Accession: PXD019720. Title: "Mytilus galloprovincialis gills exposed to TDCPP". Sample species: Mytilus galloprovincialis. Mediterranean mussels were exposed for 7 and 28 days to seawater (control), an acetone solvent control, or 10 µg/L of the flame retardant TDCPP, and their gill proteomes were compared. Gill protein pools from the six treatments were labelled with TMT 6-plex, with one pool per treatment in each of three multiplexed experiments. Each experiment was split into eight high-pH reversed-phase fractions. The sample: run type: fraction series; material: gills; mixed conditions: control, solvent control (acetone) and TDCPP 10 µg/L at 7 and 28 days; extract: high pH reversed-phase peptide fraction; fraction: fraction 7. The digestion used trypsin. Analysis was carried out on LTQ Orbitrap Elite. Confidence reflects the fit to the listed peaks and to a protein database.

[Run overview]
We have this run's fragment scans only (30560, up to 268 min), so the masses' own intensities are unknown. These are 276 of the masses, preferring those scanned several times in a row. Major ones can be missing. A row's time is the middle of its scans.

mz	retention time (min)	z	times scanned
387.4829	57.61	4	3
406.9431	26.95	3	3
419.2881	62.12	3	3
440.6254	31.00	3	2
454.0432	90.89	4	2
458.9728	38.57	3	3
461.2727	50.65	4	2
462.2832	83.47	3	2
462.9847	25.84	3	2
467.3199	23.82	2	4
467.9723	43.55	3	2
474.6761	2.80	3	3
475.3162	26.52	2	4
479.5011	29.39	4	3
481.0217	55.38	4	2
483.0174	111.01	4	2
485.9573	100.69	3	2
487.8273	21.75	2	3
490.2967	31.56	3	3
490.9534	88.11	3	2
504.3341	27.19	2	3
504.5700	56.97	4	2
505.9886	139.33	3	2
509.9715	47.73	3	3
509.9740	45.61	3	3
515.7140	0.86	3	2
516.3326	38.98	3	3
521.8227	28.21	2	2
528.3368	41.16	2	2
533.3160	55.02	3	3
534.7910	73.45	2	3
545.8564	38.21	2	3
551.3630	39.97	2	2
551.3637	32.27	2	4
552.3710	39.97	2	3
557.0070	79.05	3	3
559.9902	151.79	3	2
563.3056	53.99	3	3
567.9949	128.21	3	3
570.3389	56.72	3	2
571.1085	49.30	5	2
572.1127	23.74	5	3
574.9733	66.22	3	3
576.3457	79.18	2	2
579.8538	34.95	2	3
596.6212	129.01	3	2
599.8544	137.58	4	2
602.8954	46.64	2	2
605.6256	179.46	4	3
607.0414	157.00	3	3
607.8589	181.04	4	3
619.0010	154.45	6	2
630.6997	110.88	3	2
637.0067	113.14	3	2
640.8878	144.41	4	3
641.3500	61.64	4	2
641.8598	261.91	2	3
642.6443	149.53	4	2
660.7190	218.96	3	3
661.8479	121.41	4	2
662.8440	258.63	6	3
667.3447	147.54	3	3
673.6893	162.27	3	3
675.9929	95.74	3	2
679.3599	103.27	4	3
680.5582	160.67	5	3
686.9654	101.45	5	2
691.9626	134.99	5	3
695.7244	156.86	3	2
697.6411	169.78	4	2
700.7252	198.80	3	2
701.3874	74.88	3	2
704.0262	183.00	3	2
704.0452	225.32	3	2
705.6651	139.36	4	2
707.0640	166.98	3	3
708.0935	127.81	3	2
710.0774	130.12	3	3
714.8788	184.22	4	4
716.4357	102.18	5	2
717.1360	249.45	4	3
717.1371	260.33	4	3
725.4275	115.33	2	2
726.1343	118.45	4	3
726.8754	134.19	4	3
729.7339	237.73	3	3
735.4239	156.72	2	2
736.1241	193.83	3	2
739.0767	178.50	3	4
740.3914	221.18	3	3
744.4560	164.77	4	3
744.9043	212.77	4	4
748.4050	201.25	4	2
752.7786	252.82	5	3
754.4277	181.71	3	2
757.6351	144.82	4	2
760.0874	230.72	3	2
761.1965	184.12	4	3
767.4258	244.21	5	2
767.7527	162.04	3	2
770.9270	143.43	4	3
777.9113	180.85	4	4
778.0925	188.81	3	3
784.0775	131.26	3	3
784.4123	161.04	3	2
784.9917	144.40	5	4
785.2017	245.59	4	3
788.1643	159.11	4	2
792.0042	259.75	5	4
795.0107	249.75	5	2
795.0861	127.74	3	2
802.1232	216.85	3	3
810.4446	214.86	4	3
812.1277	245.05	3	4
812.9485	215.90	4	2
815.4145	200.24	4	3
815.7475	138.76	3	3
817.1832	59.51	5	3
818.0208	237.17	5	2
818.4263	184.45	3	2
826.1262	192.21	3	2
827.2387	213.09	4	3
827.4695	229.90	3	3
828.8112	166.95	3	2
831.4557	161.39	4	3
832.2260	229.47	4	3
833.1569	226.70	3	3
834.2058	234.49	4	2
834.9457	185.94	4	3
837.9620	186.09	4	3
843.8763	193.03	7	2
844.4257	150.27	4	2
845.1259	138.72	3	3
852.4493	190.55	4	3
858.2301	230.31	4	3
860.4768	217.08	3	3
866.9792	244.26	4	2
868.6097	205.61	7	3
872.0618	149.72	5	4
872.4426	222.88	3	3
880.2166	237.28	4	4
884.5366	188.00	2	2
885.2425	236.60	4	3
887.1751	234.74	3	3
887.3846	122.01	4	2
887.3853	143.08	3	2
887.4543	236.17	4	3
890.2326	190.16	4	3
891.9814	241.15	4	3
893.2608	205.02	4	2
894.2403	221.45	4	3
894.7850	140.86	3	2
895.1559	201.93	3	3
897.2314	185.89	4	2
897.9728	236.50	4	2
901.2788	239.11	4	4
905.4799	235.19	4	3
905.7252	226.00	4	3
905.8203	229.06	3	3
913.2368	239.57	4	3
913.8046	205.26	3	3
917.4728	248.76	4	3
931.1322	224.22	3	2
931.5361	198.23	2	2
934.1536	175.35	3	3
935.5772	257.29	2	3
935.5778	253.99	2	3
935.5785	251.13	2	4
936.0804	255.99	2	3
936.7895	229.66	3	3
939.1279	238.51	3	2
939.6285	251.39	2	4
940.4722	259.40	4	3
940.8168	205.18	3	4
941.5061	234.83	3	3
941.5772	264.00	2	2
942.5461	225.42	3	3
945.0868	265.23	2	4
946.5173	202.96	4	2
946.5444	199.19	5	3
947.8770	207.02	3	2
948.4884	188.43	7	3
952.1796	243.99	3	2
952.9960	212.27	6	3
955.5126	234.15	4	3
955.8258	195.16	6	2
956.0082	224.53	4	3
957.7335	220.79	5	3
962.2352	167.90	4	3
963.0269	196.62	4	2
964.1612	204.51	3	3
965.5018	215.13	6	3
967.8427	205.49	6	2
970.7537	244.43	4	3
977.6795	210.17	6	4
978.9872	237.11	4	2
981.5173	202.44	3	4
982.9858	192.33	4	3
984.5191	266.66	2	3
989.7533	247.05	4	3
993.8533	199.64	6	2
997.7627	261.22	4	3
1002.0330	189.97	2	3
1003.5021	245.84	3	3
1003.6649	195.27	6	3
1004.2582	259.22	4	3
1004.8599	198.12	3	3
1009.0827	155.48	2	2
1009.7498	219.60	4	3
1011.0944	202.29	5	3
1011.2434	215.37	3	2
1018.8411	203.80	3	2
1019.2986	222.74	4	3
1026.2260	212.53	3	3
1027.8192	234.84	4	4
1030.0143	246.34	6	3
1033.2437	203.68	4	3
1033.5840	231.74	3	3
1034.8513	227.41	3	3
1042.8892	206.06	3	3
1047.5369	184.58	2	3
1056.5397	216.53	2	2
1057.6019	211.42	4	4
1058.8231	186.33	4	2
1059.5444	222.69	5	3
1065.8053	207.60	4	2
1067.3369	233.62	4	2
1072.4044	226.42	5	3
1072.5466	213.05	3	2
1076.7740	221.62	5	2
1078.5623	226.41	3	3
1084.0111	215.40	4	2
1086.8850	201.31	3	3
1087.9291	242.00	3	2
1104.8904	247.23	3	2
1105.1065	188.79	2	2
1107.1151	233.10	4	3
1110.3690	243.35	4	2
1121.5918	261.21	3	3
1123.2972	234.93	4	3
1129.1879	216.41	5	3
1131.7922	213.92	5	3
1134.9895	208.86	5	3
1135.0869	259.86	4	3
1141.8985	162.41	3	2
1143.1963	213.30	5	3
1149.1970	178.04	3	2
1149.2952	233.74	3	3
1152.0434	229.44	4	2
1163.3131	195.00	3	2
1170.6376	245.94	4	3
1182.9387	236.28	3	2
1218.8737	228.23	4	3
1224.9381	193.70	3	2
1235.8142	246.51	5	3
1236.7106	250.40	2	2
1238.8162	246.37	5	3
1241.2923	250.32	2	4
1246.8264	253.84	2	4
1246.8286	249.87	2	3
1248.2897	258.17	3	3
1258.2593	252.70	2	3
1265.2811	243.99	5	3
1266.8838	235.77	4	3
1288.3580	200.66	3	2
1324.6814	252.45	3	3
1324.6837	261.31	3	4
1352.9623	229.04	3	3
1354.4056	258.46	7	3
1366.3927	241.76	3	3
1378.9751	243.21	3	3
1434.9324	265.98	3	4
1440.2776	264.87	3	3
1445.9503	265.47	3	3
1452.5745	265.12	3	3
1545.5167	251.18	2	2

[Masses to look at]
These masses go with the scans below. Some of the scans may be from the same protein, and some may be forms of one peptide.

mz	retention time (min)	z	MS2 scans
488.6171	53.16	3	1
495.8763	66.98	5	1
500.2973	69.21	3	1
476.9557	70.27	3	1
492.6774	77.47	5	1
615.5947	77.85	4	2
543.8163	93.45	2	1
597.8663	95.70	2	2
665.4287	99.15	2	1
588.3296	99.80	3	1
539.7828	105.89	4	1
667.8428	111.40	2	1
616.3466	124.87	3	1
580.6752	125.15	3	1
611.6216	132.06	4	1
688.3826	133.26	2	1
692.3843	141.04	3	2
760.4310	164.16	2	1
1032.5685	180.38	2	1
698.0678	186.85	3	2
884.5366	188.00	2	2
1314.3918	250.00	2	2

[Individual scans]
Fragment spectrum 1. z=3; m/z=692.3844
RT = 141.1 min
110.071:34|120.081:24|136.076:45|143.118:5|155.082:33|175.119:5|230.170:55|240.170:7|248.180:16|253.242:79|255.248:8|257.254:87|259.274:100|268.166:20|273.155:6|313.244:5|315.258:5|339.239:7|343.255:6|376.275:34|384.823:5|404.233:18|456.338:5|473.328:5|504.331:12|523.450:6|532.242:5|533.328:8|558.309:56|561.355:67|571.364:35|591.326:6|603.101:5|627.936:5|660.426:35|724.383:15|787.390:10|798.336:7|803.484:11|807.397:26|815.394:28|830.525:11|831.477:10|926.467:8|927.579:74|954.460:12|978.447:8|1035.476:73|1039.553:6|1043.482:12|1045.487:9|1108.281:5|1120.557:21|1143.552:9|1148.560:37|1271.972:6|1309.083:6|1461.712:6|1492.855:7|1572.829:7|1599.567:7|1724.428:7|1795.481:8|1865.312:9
Suggested sequence: (+229.16)-SSPGPC(+57.02)YGLPGLVGQK(+229.16)
Conf.: 99%
Ion assignments: 136.08 -> immonium Y, 230.17 -> intact tag, 268.17 -> internal GLP, 376.28 -> y1, 404.23 -> b2, 504.33 -> y2, 558.31 -> b4, 561.36 -> y3, 660.43 -> y4, 815.39 -> b6, 830.53 -> y6, 927.58 -> y7, 978.45 -> b7, 1035.48 -> b8, 1120.56 -> a9, 1148.56 -> b9

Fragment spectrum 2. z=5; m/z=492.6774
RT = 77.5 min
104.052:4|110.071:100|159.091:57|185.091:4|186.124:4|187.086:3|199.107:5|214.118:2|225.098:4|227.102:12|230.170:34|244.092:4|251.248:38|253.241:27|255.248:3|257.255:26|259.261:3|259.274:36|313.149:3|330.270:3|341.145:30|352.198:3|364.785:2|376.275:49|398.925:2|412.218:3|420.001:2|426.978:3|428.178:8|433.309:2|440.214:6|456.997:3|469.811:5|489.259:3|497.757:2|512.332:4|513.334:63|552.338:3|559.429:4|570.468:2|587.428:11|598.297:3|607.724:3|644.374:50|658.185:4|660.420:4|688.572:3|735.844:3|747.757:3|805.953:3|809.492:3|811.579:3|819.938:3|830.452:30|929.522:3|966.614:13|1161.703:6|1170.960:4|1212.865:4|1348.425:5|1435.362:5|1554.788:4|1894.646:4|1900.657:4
Suggested sequence: (+229.16)-K(+229.16)PGPGAHSPENVWMHK(+229.16)
Conf.: 99%
Ion assignments: 104.05 -> immonium M, 110.07 -> immonium H, 159.09 -> immonium W, 185.09 -> internal SP, 186.12 -> internal NV-CO, 199.11 -> internal PE-CO, 214.12 -> internal NV, 225.10 -> internal HS, 227.10 -> internal PE, 230.17 -> intact tag, 244.09 -> internal EN, 341.15 -> internal PEN, 376.28 -> y1, 428.18 -> internal SPEN, 440.21 -> internal PENV, 513.33 -> y2, 552.34 -> b7++, 559.43 -> a1, 587.43 -> b1, 644.37 -> y3, 830.45 -> y4, 929.52 -> y5, 966.61 -> b6

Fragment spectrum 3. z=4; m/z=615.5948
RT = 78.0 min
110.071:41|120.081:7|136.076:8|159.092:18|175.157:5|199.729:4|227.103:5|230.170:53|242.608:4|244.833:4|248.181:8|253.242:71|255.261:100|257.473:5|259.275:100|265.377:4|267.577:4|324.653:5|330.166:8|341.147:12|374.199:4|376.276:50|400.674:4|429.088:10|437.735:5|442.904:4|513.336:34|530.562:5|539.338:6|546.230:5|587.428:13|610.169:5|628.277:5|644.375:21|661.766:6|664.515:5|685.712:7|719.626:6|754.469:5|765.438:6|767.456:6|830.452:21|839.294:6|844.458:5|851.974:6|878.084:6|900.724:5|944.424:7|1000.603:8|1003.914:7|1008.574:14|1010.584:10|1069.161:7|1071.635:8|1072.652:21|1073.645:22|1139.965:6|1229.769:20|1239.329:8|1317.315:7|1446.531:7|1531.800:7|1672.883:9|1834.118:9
Same neutral mass as scan 2, at another charge. The peaks in common include that scan's b1, y1, y2, y3 and y4.
Suggested sequence: (+229.16)-K(+229.16)PGPGAHSPENVWMHK(+229.16)
Conf.: 90%
Ion assignments: 110.07 -> immonium H, 159.09 -> immonium W, 230.17 -> intact tag, 341.15 -> internal PEN, 376.28 -> y1, 513.34 -> y2, 587.43 -> b1, 644.38 -> y3, 830.45 -> y4

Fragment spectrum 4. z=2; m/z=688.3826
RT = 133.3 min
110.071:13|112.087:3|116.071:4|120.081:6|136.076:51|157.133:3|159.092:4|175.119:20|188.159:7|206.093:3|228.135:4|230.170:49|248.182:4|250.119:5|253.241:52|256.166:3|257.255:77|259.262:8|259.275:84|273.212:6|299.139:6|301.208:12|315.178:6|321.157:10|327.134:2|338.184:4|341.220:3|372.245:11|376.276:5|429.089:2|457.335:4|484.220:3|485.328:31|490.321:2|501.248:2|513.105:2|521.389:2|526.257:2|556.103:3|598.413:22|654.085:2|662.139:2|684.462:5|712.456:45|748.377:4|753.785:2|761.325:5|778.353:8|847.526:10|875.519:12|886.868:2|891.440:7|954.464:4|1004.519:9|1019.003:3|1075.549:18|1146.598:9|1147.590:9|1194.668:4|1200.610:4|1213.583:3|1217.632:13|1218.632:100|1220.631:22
Suggested sequence: (+229.16)-AALLNYYYR
Conf.: 99%
Ion assignments: 112.09 -> immonium R-NH3, 136.08 -> immonium Y, 175.12 -> y1, 230.17 -> intact tag, 273.21 -> a1, 301.21 -> b1, 321.16 -> y2-NH3, 338.18 -> y2, 341.22 -> internal LLN, 372.25 -> b2, 457.34 -> a3, 484.22 -> y3-NH3, 485.33 -> b3, 501.25 -> y3, 598.41 -> b4, 684.46 -> a5, 712.46 -> b5, 761.33 -> y5-NH3, 778.35 -> y5, 847.53 -> a6, 875.52 -> b6, 891.44 -> y6, 1004.52 -> y7, 1075.55 -> y8

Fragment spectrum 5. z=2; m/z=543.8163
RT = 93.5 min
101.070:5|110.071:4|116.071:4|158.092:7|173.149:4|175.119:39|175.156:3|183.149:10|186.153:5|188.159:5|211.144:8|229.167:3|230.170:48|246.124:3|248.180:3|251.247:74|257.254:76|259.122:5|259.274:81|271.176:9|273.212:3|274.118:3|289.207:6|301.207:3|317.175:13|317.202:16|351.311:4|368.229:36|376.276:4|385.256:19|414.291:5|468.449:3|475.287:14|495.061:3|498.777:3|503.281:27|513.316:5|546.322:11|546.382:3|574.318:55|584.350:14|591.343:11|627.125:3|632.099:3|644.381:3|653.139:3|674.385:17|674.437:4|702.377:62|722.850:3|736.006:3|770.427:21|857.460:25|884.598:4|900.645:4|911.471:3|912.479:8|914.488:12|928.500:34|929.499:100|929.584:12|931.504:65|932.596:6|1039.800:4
Suggested sequence: (+229.16)-SWAQPLR
Conf.: 95%
Ion assignments: 101.07 -> immonium Q, 158.09 -> y1-NH3, 175.12 -> y1, 230.17 -> intact tag, 271.18 -> y2-NH3, 289.21 -> a1, 317.20 -> b1, 368.23 -> y3-NH3, 385.26 -> y3, 475.29 -> a2, 503.28 -> b2, 513.32 -> y4, 546.32 -> a3, 574.32 -> b3, 584.35 -> y5, 674.39 -> a4, 702.38 -> b4, 770.43 -> y6

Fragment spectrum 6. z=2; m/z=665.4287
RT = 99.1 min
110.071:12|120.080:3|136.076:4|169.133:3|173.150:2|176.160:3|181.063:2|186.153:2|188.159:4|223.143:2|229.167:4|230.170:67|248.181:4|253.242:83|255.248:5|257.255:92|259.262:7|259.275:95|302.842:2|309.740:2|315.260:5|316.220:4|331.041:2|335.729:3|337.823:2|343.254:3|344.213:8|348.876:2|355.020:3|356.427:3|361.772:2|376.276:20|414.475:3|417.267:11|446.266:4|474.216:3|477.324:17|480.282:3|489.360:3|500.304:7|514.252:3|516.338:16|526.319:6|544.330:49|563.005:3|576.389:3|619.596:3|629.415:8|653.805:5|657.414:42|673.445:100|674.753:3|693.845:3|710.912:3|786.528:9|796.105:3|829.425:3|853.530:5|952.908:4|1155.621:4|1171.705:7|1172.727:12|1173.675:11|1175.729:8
Suggested sequence: (+229.16)-NTVIPVTK(+229.16)
Conf.: 90%
Ion assignments: 230.17 -> intact tag, 316.22 -> a1, 344.21 -> b1, 376.28 -> y1, 417.27 -> a2, 477.32 -> y2, 516.34 -> a3, 526.32 -> b3-H2O, 544.33 -> b3, 576.39 -> y3, 629.42 -> a4, 657.41 -> b4, 673.45 -> y4, 786.53 -> y5, 853.53 -> b6

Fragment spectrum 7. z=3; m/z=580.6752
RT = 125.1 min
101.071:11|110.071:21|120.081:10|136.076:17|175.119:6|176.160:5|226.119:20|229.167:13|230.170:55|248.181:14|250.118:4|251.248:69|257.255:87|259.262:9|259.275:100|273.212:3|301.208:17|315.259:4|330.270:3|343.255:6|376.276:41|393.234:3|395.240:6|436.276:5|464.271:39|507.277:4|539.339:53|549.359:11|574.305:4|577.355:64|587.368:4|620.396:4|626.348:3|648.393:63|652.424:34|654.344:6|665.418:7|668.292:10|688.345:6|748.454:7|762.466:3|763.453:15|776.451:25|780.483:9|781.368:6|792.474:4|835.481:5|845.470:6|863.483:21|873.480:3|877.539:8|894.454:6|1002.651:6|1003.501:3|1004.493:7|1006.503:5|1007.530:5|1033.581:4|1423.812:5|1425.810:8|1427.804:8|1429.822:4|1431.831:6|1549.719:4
Suggested sequence: (+229.16)-AYLAQSPQLYK(+229.16)
Conf.: 99%
Ion assignments: 101.07 -> immonium Q, 136.08 -> immonium Y, 226.12 -> internal PQ, 230.17 -> intact tag, 273.21 -> a1, 301.21 -> b1, 376.28 -> y1, 436.28 -> a2, 464.27 -> b2, 539.34 -> y2, 549.36 -> a3, 577.36 -> b3, 620.40 -> a4, 648.39 -> b4, 652.42 -> y3, 748.45 -> a5, 763.45 -> y4-NH3, 776.45 -> b5, 780.48 -> y4, 845.47 -> b6-H2O, 863.48 -> b6, 877.54 -> y5

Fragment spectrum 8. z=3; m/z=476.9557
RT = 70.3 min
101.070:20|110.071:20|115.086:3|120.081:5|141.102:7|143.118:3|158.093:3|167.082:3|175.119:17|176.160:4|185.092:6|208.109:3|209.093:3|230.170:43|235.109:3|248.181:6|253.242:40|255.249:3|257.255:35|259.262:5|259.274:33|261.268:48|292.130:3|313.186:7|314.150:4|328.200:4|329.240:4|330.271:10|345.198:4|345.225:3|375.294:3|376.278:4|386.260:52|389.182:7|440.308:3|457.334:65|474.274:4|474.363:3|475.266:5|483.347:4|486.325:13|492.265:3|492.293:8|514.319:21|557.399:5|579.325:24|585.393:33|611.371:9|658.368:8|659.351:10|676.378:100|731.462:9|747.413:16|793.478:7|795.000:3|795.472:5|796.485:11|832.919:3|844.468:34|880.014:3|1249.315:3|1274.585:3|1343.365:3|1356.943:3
Suggested sequence: VK(+229.16)QPAPSFGIR
Conf.: 99%
Ion assignments: 101.07 -> immonium Q, 120.08 -> immonium F, 158.09 -> y1-NH3, 167.08 -> internal PS-H2O, 175.12 -> y1, 185.09 -> internal PS, 230.17 -> intact tag, 235.11 -> internal SF, 292.13 -> internal SFG, 328.20 -> y3-NH3, 345.23 -> y3, 389.18 -> internal PSFG, 440.31 -> b2-NH3, 457.33 -> b2, 475.27 -> y4-NH3, 486.33 -> internal K(+229.16)Q, 492.29 -> y4, 557.40 -> a3, 579.33 -> y5, 585.39 -> b3, 658.37 -> y6-H2O, 659.35 -> y6-NH3, 676.38 -> y6, 747.41 -> y7, 844.47 -> y8

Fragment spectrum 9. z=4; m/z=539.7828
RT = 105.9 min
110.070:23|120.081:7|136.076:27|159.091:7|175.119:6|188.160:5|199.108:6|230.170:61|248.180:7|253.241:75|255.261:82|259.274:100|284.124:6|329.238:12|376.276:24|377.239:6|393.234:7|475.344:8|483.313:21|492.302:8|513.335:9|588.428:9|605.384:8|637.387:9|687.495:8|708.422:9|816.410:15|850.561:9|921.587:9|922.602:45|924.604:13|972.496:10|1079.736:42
Suggested sequence: (+229.16)-VPGPGAYSPEGVGQTAHFR
Conf.: 90%
Ion assignments: 110.07 -> immonium H, 120.08 -> immonium F, 136.08 -> immonium Y, 175.12 -> y1, 230.17 -> intact tag, 284.12 -> internal PEG, 329.24 -> b1, 483.31 -> b3, 637.39 -> b5, 708.42 -> b6, 816.41 -> y7, 972.50 -> y9

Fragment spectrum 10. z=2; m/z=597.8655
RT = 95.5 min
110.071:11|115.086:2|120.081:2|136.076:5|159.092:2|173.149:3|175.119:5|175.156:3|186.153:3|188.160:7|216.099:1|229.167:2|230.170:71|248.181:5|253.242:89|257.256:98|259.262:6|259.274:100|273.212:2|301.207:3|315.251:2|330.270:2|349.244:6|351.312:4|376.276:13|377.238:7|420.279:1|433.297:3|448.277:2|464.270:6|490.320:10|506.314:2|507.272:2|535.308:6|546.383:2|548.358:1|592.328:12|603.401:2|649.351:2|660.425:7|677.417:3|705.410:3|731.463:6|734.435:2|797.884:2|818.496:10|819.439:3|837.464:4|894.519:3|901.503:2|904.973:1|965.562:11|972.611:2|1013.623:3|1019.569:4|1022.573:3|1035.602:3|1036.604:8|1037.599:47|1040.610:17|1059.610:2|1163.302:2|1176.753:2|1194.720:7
Suggested sequence: (+229.16)-FSAGINK(+229.16)
Conf.: 90%
Ion assignments: 120.08 -> immonium F, 230.17 -> intact tag, 349.24 -> a1, 376.28 -> y1, 377.24 -> b1, 464.27 -> b2, 490.32 -> y2, 535.31 -> b3, 592.33 -> b4, 603.40 -> y3, 660.43 -> y4, 677.42 -> a5, 705.41 -> b5, 731.46 -> y5, 818.50 -> y6, 1194.72 -> precursor

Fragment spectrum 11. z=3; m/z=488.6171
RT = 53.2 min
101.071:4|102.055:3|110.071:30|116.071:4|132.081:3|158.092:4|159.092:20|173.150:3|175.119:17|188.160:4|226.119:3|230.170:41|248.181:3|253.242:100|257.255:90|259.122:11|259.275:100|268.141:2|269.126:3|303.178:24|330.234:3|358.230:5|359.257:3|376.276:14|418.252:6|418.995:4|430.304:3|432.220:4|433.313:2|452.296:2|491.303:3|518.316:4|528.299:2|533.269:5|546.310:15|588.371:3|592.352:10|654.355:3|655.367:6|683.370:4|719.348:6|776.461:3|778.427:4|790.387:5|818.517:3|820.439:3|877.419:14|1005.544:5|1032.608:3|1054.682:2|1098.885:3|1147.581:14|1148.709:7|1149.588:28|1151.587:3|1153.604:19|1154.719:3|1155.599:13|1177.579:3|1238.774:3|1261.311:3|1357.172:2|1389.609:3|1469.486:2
Suggested sequence: (+229.16)-K(+229.16)SAWTEQR
Conf.: 90%
Ion assignments: 101.07 -> immonium Q, 102.06 -> immonium E, 158.09 -> y1-NH3, 159.09 -> immonium W, 175.12 -> y1, 230.17 -> intact tag, 303.18 -> y2, 432.22 -> y3, 533.27 -> y4, 719.35 -> y5, 790.39 -> y6, 877.42 -> y7

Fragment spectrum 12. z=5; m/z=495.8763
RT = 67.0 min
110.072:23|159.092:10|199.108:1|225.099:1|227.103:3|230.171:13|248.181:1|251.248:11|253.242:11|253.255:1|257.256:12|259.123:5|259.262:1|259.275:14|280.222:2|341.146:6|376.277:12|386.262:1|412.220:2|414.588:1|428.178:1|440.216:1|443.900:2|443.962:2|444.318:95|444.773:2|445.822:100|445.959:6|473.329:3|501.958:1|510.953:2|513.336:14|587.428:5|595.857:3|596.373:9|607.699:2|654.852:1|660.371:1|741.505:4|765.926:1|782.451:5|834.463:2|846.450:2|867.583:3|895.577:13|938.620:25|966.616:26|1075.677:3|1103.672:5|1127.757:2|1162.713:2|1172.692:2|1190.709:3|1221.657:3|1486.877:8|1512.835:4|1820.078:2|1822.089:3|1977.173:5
Against scan 2, this peptide measures about 15.99 Da heavier. The peaks in common include that scan's b1, b6, y1 and y2. Moved by the same mass: that scan's y3 to 660.37, y4 to 846.45.
Suggested sequence: (+229.16)-K(+229.16)PGPGAHSPENVWM(+15.99)HK(+229.16)
Conf.: 99%
Ion assignments: 110.07 -> immonium H, 159.09 -> immonium W, 230.17 -> intact tag, 341.15 -> internal PEN, 376.28 -> y1, 428.18 -> internal SPEN, 440.22 -> internal PENV, 510.95 -> b11+++, 513.34 -> y2, 587.43 -> b1, 595.86 -> b8++, 596.37 -> y3-CH4SO, 660.37 -> y3, 741.51 -> b3, 765.93 -> b11++, 782.45 -> y4-CH4SO, 846.45 -> y4, 867.58 -> a5, 895.58 -> b5, 938.62 -> a6, 966.62 -> b6, 1075.68 -> a7, 1103.67 -> b7, 1162.71 -> a8, 1172.69 -> b8-H2O, 1190.71 -> b8, 1221.66 -> y8-CH4SO, 1512.84 -> b11-H2O

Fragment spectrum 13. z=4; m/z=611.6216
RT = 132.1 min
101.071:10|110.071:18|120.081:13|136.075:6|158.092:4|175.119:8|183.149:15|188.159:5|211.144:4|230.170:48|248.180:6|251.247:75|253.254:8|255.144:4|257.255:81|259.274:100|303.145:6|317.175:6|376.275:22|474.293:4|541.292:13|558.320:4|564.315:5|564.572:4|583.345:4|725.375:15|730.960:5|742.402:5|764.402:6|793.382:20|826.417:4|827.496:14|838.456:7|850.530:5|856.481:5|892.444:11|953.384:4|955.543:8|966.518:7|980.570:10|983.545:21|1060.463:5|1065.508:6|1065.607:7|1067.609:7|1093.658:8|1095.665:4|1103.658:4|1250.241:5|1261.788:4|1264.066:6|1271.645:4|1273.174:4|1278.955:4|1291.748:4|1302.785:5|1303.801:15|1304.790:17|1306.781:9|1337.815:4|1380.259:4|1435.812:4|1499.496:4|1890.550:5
Suggested sequence: (+229.16)-GRDPSIQPILEQFK(+229.16)K(+229.16)
Conf.: 90%
Ion assignments: 101.07 -> immonium Q, 120.08 -> immonium F, 230.17 -> intact tag, 376.28 -> y1, 541.29 -> b3-NH3, 558.32 -> b3, 725.38 -> b5-NH3, 730.96 -> y8++, 742.40 -> b5, 838.46 -> b6-NH3, 966.52 -> b7-NH3, 983.55 -> b7, 1306.78 -> b10, 1435.81 -> b11

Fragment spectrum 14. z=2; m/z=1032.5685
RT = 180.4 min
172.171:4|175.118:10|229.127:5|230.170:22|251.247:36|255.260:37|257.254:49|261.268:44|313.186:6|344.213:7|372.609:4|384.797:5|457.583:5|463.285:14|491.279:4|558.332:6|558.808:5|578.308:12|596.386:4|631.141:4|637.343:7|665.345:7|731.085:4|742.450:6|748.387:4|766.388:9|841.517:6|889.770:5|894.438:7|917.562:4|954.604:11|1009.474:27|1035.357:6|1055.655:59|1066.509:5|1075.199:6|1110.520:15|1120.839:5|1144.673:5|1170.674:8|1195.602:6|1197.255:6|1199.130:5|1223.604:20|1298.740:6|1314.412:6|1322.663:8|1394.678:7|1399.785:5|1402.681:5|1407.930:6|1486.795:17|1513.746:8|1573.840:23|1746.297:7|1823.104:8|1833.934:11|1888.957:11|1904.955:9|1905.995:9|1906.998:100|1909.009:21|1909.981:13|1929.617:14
Suggested sequence: (+229.16)-GGFSSTQDTIVALQALAR
Conf.: 99%
Ion assignments: 175.12 -> y1, 229.13 -> y2-NH3, 230.17 -> intact tag, 313.19 -> internal ALQ, 344.21 -> b2, 463.29 -> a3, 491.28 -> b3, 558.33 -> y5, 578.31 -> b4, 637.34 -> a5, 665.35 -> b5, 742.45 -> y7, 748.39 -> b6-H2O, 766.39 -> b6, 841.52 -> y8, 894.44 -> b7, 954.60 -> y9, 1009.47 -> b8, 1055.66 -> y10, 1110.52 -> b9, 1170.67 -> y11, 1195.60 -> a10, 1223.60 -> b10, 1298.74 -> y12, 1322.66 -> b11, 1399.79 -> y13, 1486.80 -> y14, 1573.84 -> y15

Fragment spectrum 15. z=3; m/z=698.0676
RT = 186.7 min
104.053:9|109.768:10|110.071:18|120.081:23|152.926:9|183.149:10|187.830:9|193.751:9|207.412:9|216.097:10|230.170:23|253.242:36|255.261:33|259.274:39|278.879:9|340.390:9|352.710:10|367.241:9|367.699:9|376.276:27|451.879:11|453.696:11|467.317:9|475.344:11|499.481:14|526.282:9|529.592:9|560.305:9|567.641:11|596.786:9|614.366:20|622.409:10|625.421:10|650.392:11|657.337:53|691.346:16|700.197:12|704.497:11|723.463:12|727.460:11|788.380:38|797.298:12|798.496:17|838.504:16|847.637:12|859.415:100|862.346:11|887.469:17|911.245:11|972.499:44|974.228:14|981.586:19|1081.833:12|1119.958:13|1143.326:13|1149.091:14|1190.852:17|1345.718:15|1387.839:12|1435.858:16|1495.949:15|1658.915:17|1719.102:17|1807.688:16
Suggested sequence: (+229.16)-SQPDMAILAVNTFVK(+229.16)
Conf.: 99%
Ion assignments: 104.05 -> immonium M, 120.08 -> immonium F, 230.17 -> intact tag, 376.28 -> y1, 475.34 -> y2, 622.41 -> y3, 657.34 -> b4, 723.46 -> y4, 788.38 -> b5, 859.42 -> b6, 972.50 -> b7, 1435.86 -> y11

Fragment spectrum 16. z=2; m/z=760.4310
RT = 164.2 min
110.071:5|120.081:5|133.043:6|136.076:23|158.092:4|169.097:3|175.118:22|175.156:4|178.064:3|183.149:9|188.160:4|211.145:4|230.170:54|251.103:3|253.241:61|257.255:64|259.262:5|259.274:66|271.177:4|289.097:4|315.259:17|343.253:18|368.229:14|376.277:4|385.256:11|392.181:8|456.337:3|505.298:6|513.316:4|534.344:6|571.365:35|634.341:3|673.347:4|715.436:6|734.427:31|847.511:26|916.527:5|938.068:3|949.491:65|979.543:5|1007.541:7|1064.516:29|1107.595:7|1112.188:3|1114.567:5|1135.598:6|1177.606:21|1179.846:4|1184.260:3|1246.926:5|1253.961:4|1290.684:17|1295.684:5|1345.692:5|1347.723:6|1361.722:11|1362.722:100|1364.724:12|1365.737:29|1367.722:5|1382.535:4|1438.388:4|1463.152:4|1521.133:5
Suggested sequence: (+229.16)-IIDYLC(+57.02)QPLR
Conf.: 99%
Ion assignments: 133.04 -> immonium C(cam), 136.08 -> immonium Y, 158.09 -> y1-NH3, 175.12 -> y1, 230.17 -> intact tag, 271.18 -> y2-NH3, 315.26 -> a1, 343.25 -> b1, 368.23 -> y3-NH3, 385.26 -> y3, 392.18 -> internal IDY, 456.34 -> b2, 513.32 -> y4, 571.37 -> b3, 673.35 -> y5, 734.43 -> b4, 847.51 -> b5, 949.49 -> y7, 979.54 -> a6, 1007.54 -> b6, 1064.52 -> y8, 1135.60 -> b7, 1177.61 -> y9

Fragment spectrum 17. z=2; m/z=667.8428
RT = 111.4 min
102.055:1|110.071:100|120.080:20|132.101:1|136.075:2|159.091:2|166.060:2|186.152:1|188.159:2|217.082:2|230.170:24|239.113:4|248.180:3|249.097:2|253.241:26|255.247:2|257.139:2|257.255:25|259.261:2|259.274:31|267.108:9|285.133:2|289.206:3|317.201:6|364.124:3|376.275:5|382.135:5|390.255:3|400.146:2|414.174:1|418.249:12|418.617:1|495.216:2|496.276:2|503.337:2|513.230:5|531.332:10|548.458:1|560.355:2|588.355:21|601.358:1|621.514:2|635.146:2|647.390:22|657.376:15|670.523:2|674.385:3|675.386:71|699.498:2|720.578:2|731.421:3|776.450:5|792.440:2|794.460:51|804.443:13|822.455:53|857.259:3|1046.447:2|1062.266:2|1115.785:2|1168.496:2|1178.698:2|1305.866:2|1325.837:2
Suggested sequence: (+229.16)-STIGSFHEDL
Conf.: 99%
Ion assignments: 102.06 -> immonium E, 110.07 -> immonium H, 120.08 -> immonium F, 132.10 -> y1, 230.17 -> intact tag, 239.11 -> internal HE-CO, 249.10 -> internal HE-H2O, 257.14 -> internal FH-CO, 267.11 -> internal HE, 285.13 -> internal FH, 289.21 -> a1, 317.20 -> b1, 364.12 -> internal HED-H2O, 382.14 -> internal HED, 390.26 -> a2, 414.17 -> internal FHE, 418.25 -> b2, 495.22 -> y4-H2O, 503.34 -> a3, 513.23 -> y4, 531.33 -> b3, 588.36 -> b4, 647.39 -> a5, 657.38 -> b5-H2O, 675.39 -> b5, 794.46 -> a6, 804.44 -> b6-H2O, 822.46 -> b6

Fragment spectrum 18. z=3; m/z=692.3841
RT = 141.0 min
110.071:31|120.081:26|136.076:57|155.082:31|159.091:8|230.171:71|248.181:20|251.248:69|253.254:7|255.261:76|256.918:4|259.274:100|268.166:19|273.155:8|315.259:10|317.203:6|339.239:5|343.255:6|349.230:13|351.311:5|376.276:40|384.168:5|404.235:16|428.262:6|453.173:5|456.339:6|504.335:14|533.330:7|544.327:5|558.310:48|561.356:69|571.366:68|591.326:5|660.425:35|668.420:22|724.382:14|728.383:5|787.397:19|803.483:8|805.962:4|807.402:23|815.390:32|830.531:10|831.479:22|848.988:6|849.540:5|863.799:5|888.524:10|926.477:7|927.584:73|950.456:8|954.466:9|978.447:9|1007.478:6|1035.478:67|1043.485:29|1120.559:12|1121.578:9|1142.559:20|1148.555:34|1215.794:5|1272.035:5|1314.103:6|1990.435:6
Same precursor as scan 1 and at about the same time. Shared peaks include scan 1's b8, b9, y1, y2, y3, y4, y6 and y7.
Suggested sequence: (+229.16)-SSPGPC(+57.02)YGLPGLVGQK(+229.16)
Conf.: 99%
Ion assignments: 136.08 -> immonium Y, 230.17 -> intact tag, 268.17 -> internal GLP, 317.20 -> b1, 376.28 -> y1, 404.24 -> b2, 504.34 -> y2, 544.33 -> y3-NH3, 558.31 -> b4, 561.36 -> y3, 660.43 -> y4, 787.40 -> a6, 815.39 -> b6, 830.53 -> y6, 927.58 -> y7, 950.46 -> a7, 978.45 -> b7, 1007.48 -> a8, 1035.48 -> b8, 1148.56 -> b9

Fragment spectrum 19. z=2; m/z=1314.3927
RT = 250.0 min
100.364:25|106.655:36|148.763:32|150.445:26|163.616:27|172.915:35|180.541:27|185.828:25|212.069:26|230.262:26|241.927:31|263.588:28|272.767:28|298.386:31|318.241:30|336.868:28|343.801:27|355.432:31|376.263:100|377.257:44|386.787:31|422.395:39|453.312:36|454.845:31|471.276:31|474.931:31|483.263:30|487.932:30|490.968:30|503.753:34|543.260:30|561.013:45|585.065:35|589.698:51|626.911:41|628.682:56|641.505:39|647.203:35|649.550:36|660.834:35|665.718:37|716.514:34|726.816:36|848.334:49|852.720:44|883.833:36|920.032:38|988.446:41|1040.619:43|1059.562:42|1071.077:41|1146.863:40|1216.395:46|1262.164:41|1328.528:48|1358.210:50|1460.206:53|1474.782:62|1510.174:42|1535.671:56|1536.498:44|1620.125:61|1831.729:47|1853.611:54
Suggested sequence: no confident match

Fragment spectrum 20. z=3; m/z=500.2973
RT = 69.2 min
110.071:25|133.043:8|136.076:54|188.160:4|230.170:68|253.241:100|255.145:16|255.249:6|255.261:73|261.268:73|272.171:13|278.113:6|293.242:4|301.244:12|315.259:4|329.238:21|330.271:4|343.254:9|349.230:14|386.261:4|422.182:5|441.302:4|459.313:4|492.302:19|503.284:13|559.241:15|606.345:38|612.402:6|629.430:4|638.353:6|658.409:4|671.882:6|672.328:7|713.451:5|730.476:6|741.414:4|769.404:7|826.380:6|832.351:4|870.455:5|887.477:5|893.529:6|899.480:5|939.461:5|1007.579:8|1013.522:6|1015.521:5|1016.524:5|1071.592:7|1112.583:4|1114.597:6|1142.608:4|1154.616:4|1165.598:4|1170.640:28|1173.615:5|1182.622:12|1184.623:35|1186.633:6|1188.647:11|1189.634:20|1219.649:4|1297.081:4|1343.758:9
Suggested sequence: (+229.16)-VYNYTK(+229.16)PR
Conf.: 99%
Ion assignments: 136.08 -> immonium Y, 230.17 -> intact tag, 255.15 -> y2-NH3, 272.17 -> y2, 301.24 -> a1, 329.24 -> b1, 492.30 -> b2, 606.35 -> b3, 612.40 -> y3-NH3, 629.43 -> y3, 713.45 -> y4-NH3, 730.48 -> y4, 741.41 -> a4, 769.40 -> b4, 870.46 -> b5, 893.53 -> y5, 1007.58 -> y6, 1170.64 -> y7

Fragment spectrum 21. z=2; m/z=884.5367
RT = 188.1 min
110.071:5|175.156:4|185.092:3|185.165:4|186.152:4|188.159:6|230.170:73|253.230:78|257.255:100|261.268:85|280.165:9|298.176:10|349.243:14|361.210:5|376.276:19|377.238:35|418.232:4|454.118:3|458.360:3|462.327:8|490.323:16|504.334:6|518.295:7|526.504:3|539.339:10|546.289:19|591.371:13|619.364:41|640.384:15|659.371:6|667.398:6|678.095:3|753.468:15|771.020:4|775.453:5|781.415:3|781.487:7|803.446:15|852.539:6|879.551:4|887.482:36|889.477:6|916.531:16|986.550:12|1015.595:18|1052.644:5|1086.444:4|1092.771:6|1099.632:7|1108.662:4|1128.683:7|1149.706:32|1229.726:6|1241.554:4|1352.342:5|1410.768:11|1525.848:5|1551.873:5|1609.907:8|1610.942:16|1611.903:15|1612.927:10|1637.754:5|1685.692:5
Suggested sequence: (+229.16)-FLEPSLVLTYK(+229.16)
Conf.: 99%
Ion assignments: 230.17 -> intact tag, 280.17 -> internal PSL-H2O, 298.18 -> internal PSL, 349.24 -> a1, 376.28 -> y1, 377.24 -> b1, 462.33 -> a2, 490.32 -> b2, 539.34 -> y2, 591.37 -> a3, 619.36 -> b3, 640.38 -> y3, 753.47 -> y4, 775.45 -> a5, 803.45 -> b5, 852.54 -> y5, 916.53 -> b6, 1015.60 -> b7, 1052.64 -> y7, 1128.68 -> b8, 1149.71 -> y8, 1229.73 -> b9

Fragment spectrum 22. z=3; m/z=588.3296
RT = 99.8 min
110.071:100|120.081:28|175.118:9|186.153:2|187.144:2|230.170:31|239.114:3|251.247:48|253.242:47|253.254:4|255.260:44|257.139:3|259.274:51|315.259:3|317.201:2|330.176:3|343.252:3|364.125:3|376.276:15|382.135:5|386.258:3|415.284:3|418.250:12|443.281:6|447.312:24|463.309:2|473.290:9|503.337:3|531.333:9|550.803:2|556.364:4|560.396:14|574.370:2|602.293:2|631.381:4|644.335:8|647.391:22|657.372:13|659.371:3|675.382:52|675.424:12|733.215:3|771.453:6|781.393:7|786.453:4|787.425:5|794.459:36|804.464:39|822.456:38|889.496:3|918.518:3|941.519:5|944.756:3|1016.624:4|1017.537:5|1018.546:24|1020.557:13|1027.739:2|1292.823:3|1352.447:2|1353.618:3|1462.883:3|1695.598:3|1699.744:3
Against scan 17, the neutral mass is about 428.30 Da heavier. Shared peaks include that scan's b1, b2, b3, b5 and b6. Shifted by that mass: that scan's y1 to 560.40 (y3 here), y4 to 941.52 (y6 here).
Suggested sequence: (+229.16)-STIGSFHEDLAK(+229.16)
Conf.: 99%
Ion assignments: 110.07 -> immonium H, 120.08 -> immonium F, 230.17 -> intact tag, 317.20 -> b1, 364.13 -> internal HED-H2O, 376.28 -> y1, 382.14 -> internal HED, 418.25 -> b2, 447.31 -> y2, 503.34 -> a3, 531.33 -> b3, 560.40 -> y3, 602.29 -> b9++, 647.39 -> a5, 657.37 -> b5-H2O, 675.38 -> b5, 675.42 -> y4, 786.45 -> y5-H2O, 794.46 -> a6, 804.46 -> y5, 822.46 -> b6, 941.52 -> y6

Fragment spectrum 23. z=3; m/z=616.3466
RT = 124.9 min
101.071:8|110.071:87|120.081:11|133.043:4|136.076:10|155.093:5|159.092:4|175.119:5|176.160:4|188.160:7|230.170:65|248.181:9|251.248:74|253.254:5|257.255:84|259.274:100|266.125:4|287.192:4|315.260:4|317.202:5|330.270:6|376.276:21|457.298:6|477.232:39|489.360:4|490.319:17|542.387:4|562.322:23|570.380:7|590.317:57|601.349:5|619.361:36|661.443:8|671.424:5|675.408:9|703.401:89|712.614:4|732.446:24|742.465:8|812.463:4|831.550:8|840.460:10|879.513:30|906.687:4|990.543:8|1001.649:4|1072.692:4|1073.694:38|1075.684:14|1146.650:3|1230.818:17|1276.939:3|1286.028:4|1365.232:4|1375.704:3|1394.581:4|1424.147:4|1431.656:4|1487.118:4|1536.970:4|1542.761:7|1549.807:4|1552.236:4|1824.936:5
Suggested sequence: (+229.16)-SC(+57.02)ILHQFIENK(+229.16)
Conf.: 99%
Ion assignments: 101.07 -> immonium Q, 110.07 -> immonium H, 120.08 -> immonium F, 133.04 -> immonium C(cam), 230.17 -> intact tag, 266.13 -> internal HQ, 317.20 -> b1, 376.28 -> y1, 477.23 -> b2, 490.32 -> y2, 562.32 -> a3, 590.32 -> b3, 601.35 -> y3-H2O, 619.36 -> y3, 675.41 -> a4, 703.40 -> b4, 732.45 -> y4, 812.46 -> a5, 840.46 -> b5, 879.51 -> y5, 990.54 -> y6-NH3

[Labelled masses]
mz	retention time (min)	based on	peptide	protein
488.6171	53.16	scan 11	(+229.16)-K(+229.16)SAWTEQR	Nuclear protein MDM1 (A0A8B6FBF4)
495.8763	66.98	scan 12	(+229.16)-K(+229.16)PGPGAHSPENVWM(+15.99)HK(+229.16)	a variant or close relative of Outer dense fiber protein 3 (A0A8B6DJ12)
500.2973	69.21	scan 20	(+229.16)-VYNYTK(+229.16)PR	Outer dense fiber protein 3 (A0A8B6DJ12)
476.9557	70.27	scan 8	VK(+229.16)QPAPSFGIR	a variant or close relative of Outer dense fiber protein 3 (A0A8B6DJ12)
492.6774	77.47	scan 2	(+229.16)-K(+229.16)PGPGAHSPENVWMHK(+229.16)	a variant or close relative of Outer dense fiber protein 3 (A0A8B6DJ12)
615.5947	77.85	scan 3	(+229.16)-K(+229.16)PGPGAHSPENVWMHK(+229.16)	a variant or close relative of Outer dense fiber protein 3 (A0A8B6DJ12)
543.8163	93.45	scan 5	(+229.16)-SWAQPLR	Nuclear protein MDM1 (A0A8B6FBF4)
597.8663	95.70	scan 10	(+229.16)-FSAGINK(+229.16)	Aspartate--tRNA ligase, cytoplasmic (A0A8B6CBE7)
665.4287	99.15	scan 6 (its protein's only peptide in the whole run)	(+229.16)-NTVIPVTK(+229.16)	Transglutaminase 1 (A0A8B6DTN3) (rests on one peptide)
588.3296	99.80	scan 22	(+229.16)-STIGSFHEDLAK(+229.16)	Outer dense fiber protein 3 (A0A8B6DJ12)
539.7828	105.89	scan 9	(+229.16)-VPGPGAYSPEGVGQTAHFR	Outer dense fiber protein 3 (A0A8B6DJ12)
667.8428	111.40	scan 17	(+229.16)-STIGSFHEDL	Outer dense fiber protein 3 (A0A8B6DJ12)
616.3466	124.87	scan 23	(+229.16)-SC(+57.02)ILHQFIENK(+229.16)	small monomeric GTPase (A0A8B6BU58)
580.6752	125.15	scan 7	(+229.16)-AYLAQSPQLYK(+229.16)	Aspartate--tRNA ligase, cytoplasmic (A0A8B6CBE7)
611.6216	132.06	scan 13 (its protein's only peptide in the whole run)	(+229.16)-GRDPSIQPILEQFK(+229.16)K(+229.16)	Oligopeptidase A (A0A8B6HDJ6) (rests on one peptide)
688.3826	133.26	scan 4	(+229.16)-AALLNYYYR	glutamate--tRNA ligase (A0A8B6CIW3)
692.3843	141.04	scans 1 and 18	(+229.16)-SSPGPC(+57.02)YGLPGLVGQK(+229.16)	Outer dense fiber protein 3 (A0A8B6DJ12)
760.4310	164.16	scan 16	(+229.16)-IIDYLC(+57.02)QPLR	AP-1 complex subunit beta-1 (A0A8B6DB68)
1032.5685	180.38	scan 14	(+229.16)-GGFSSTQDTIVALQALAR	Apple domain-containing protein (A0A8B6CCQ6)
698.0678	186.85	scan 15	(+229.16)-SQPDMAILAVNTFVK(+229.16)	AP-1 complex subunit beta-1 (A0A8B6DB68)
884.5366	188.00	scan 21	(+229.16)-FLEPSLVLTYK(+229.16)	Aspartate--tRNA ligase, cytoplasmic (A0A8B6CBE7)
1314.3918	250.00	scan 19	unassigned	-

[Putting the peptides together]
- Scans 1, 2, 3, 8, 9, 12, 17, 18, 20 and 22: 7 peptides of Outer dense fiber protein 3 (MGAL_10B080979, A0A8B6DJ12) or of its close relatives.
- Scans 5 and 11: 2 peptides of Nuclear protein MDM1 (MGAL_10B091164, A0A8B6FBF4). These scans cover residues 78-85 and 162-168 of its 352 residues.
- Scans 7, 10 and 21: 3 peptides of Aspartate--tRNA ligase, cytoplasmic (MGAL_10B051379, A0A8B6CBE7). These scans cover residues 4-10, 141-151 and 236-246 of its 398 residues.
- Scans 15 and 16: 2 peptides of AP-1 complex subunit beta-1 (MGAL_10B027472, A0A8B6DB68). These scans cover residues 79-93 and 118-127 of its 685 residues.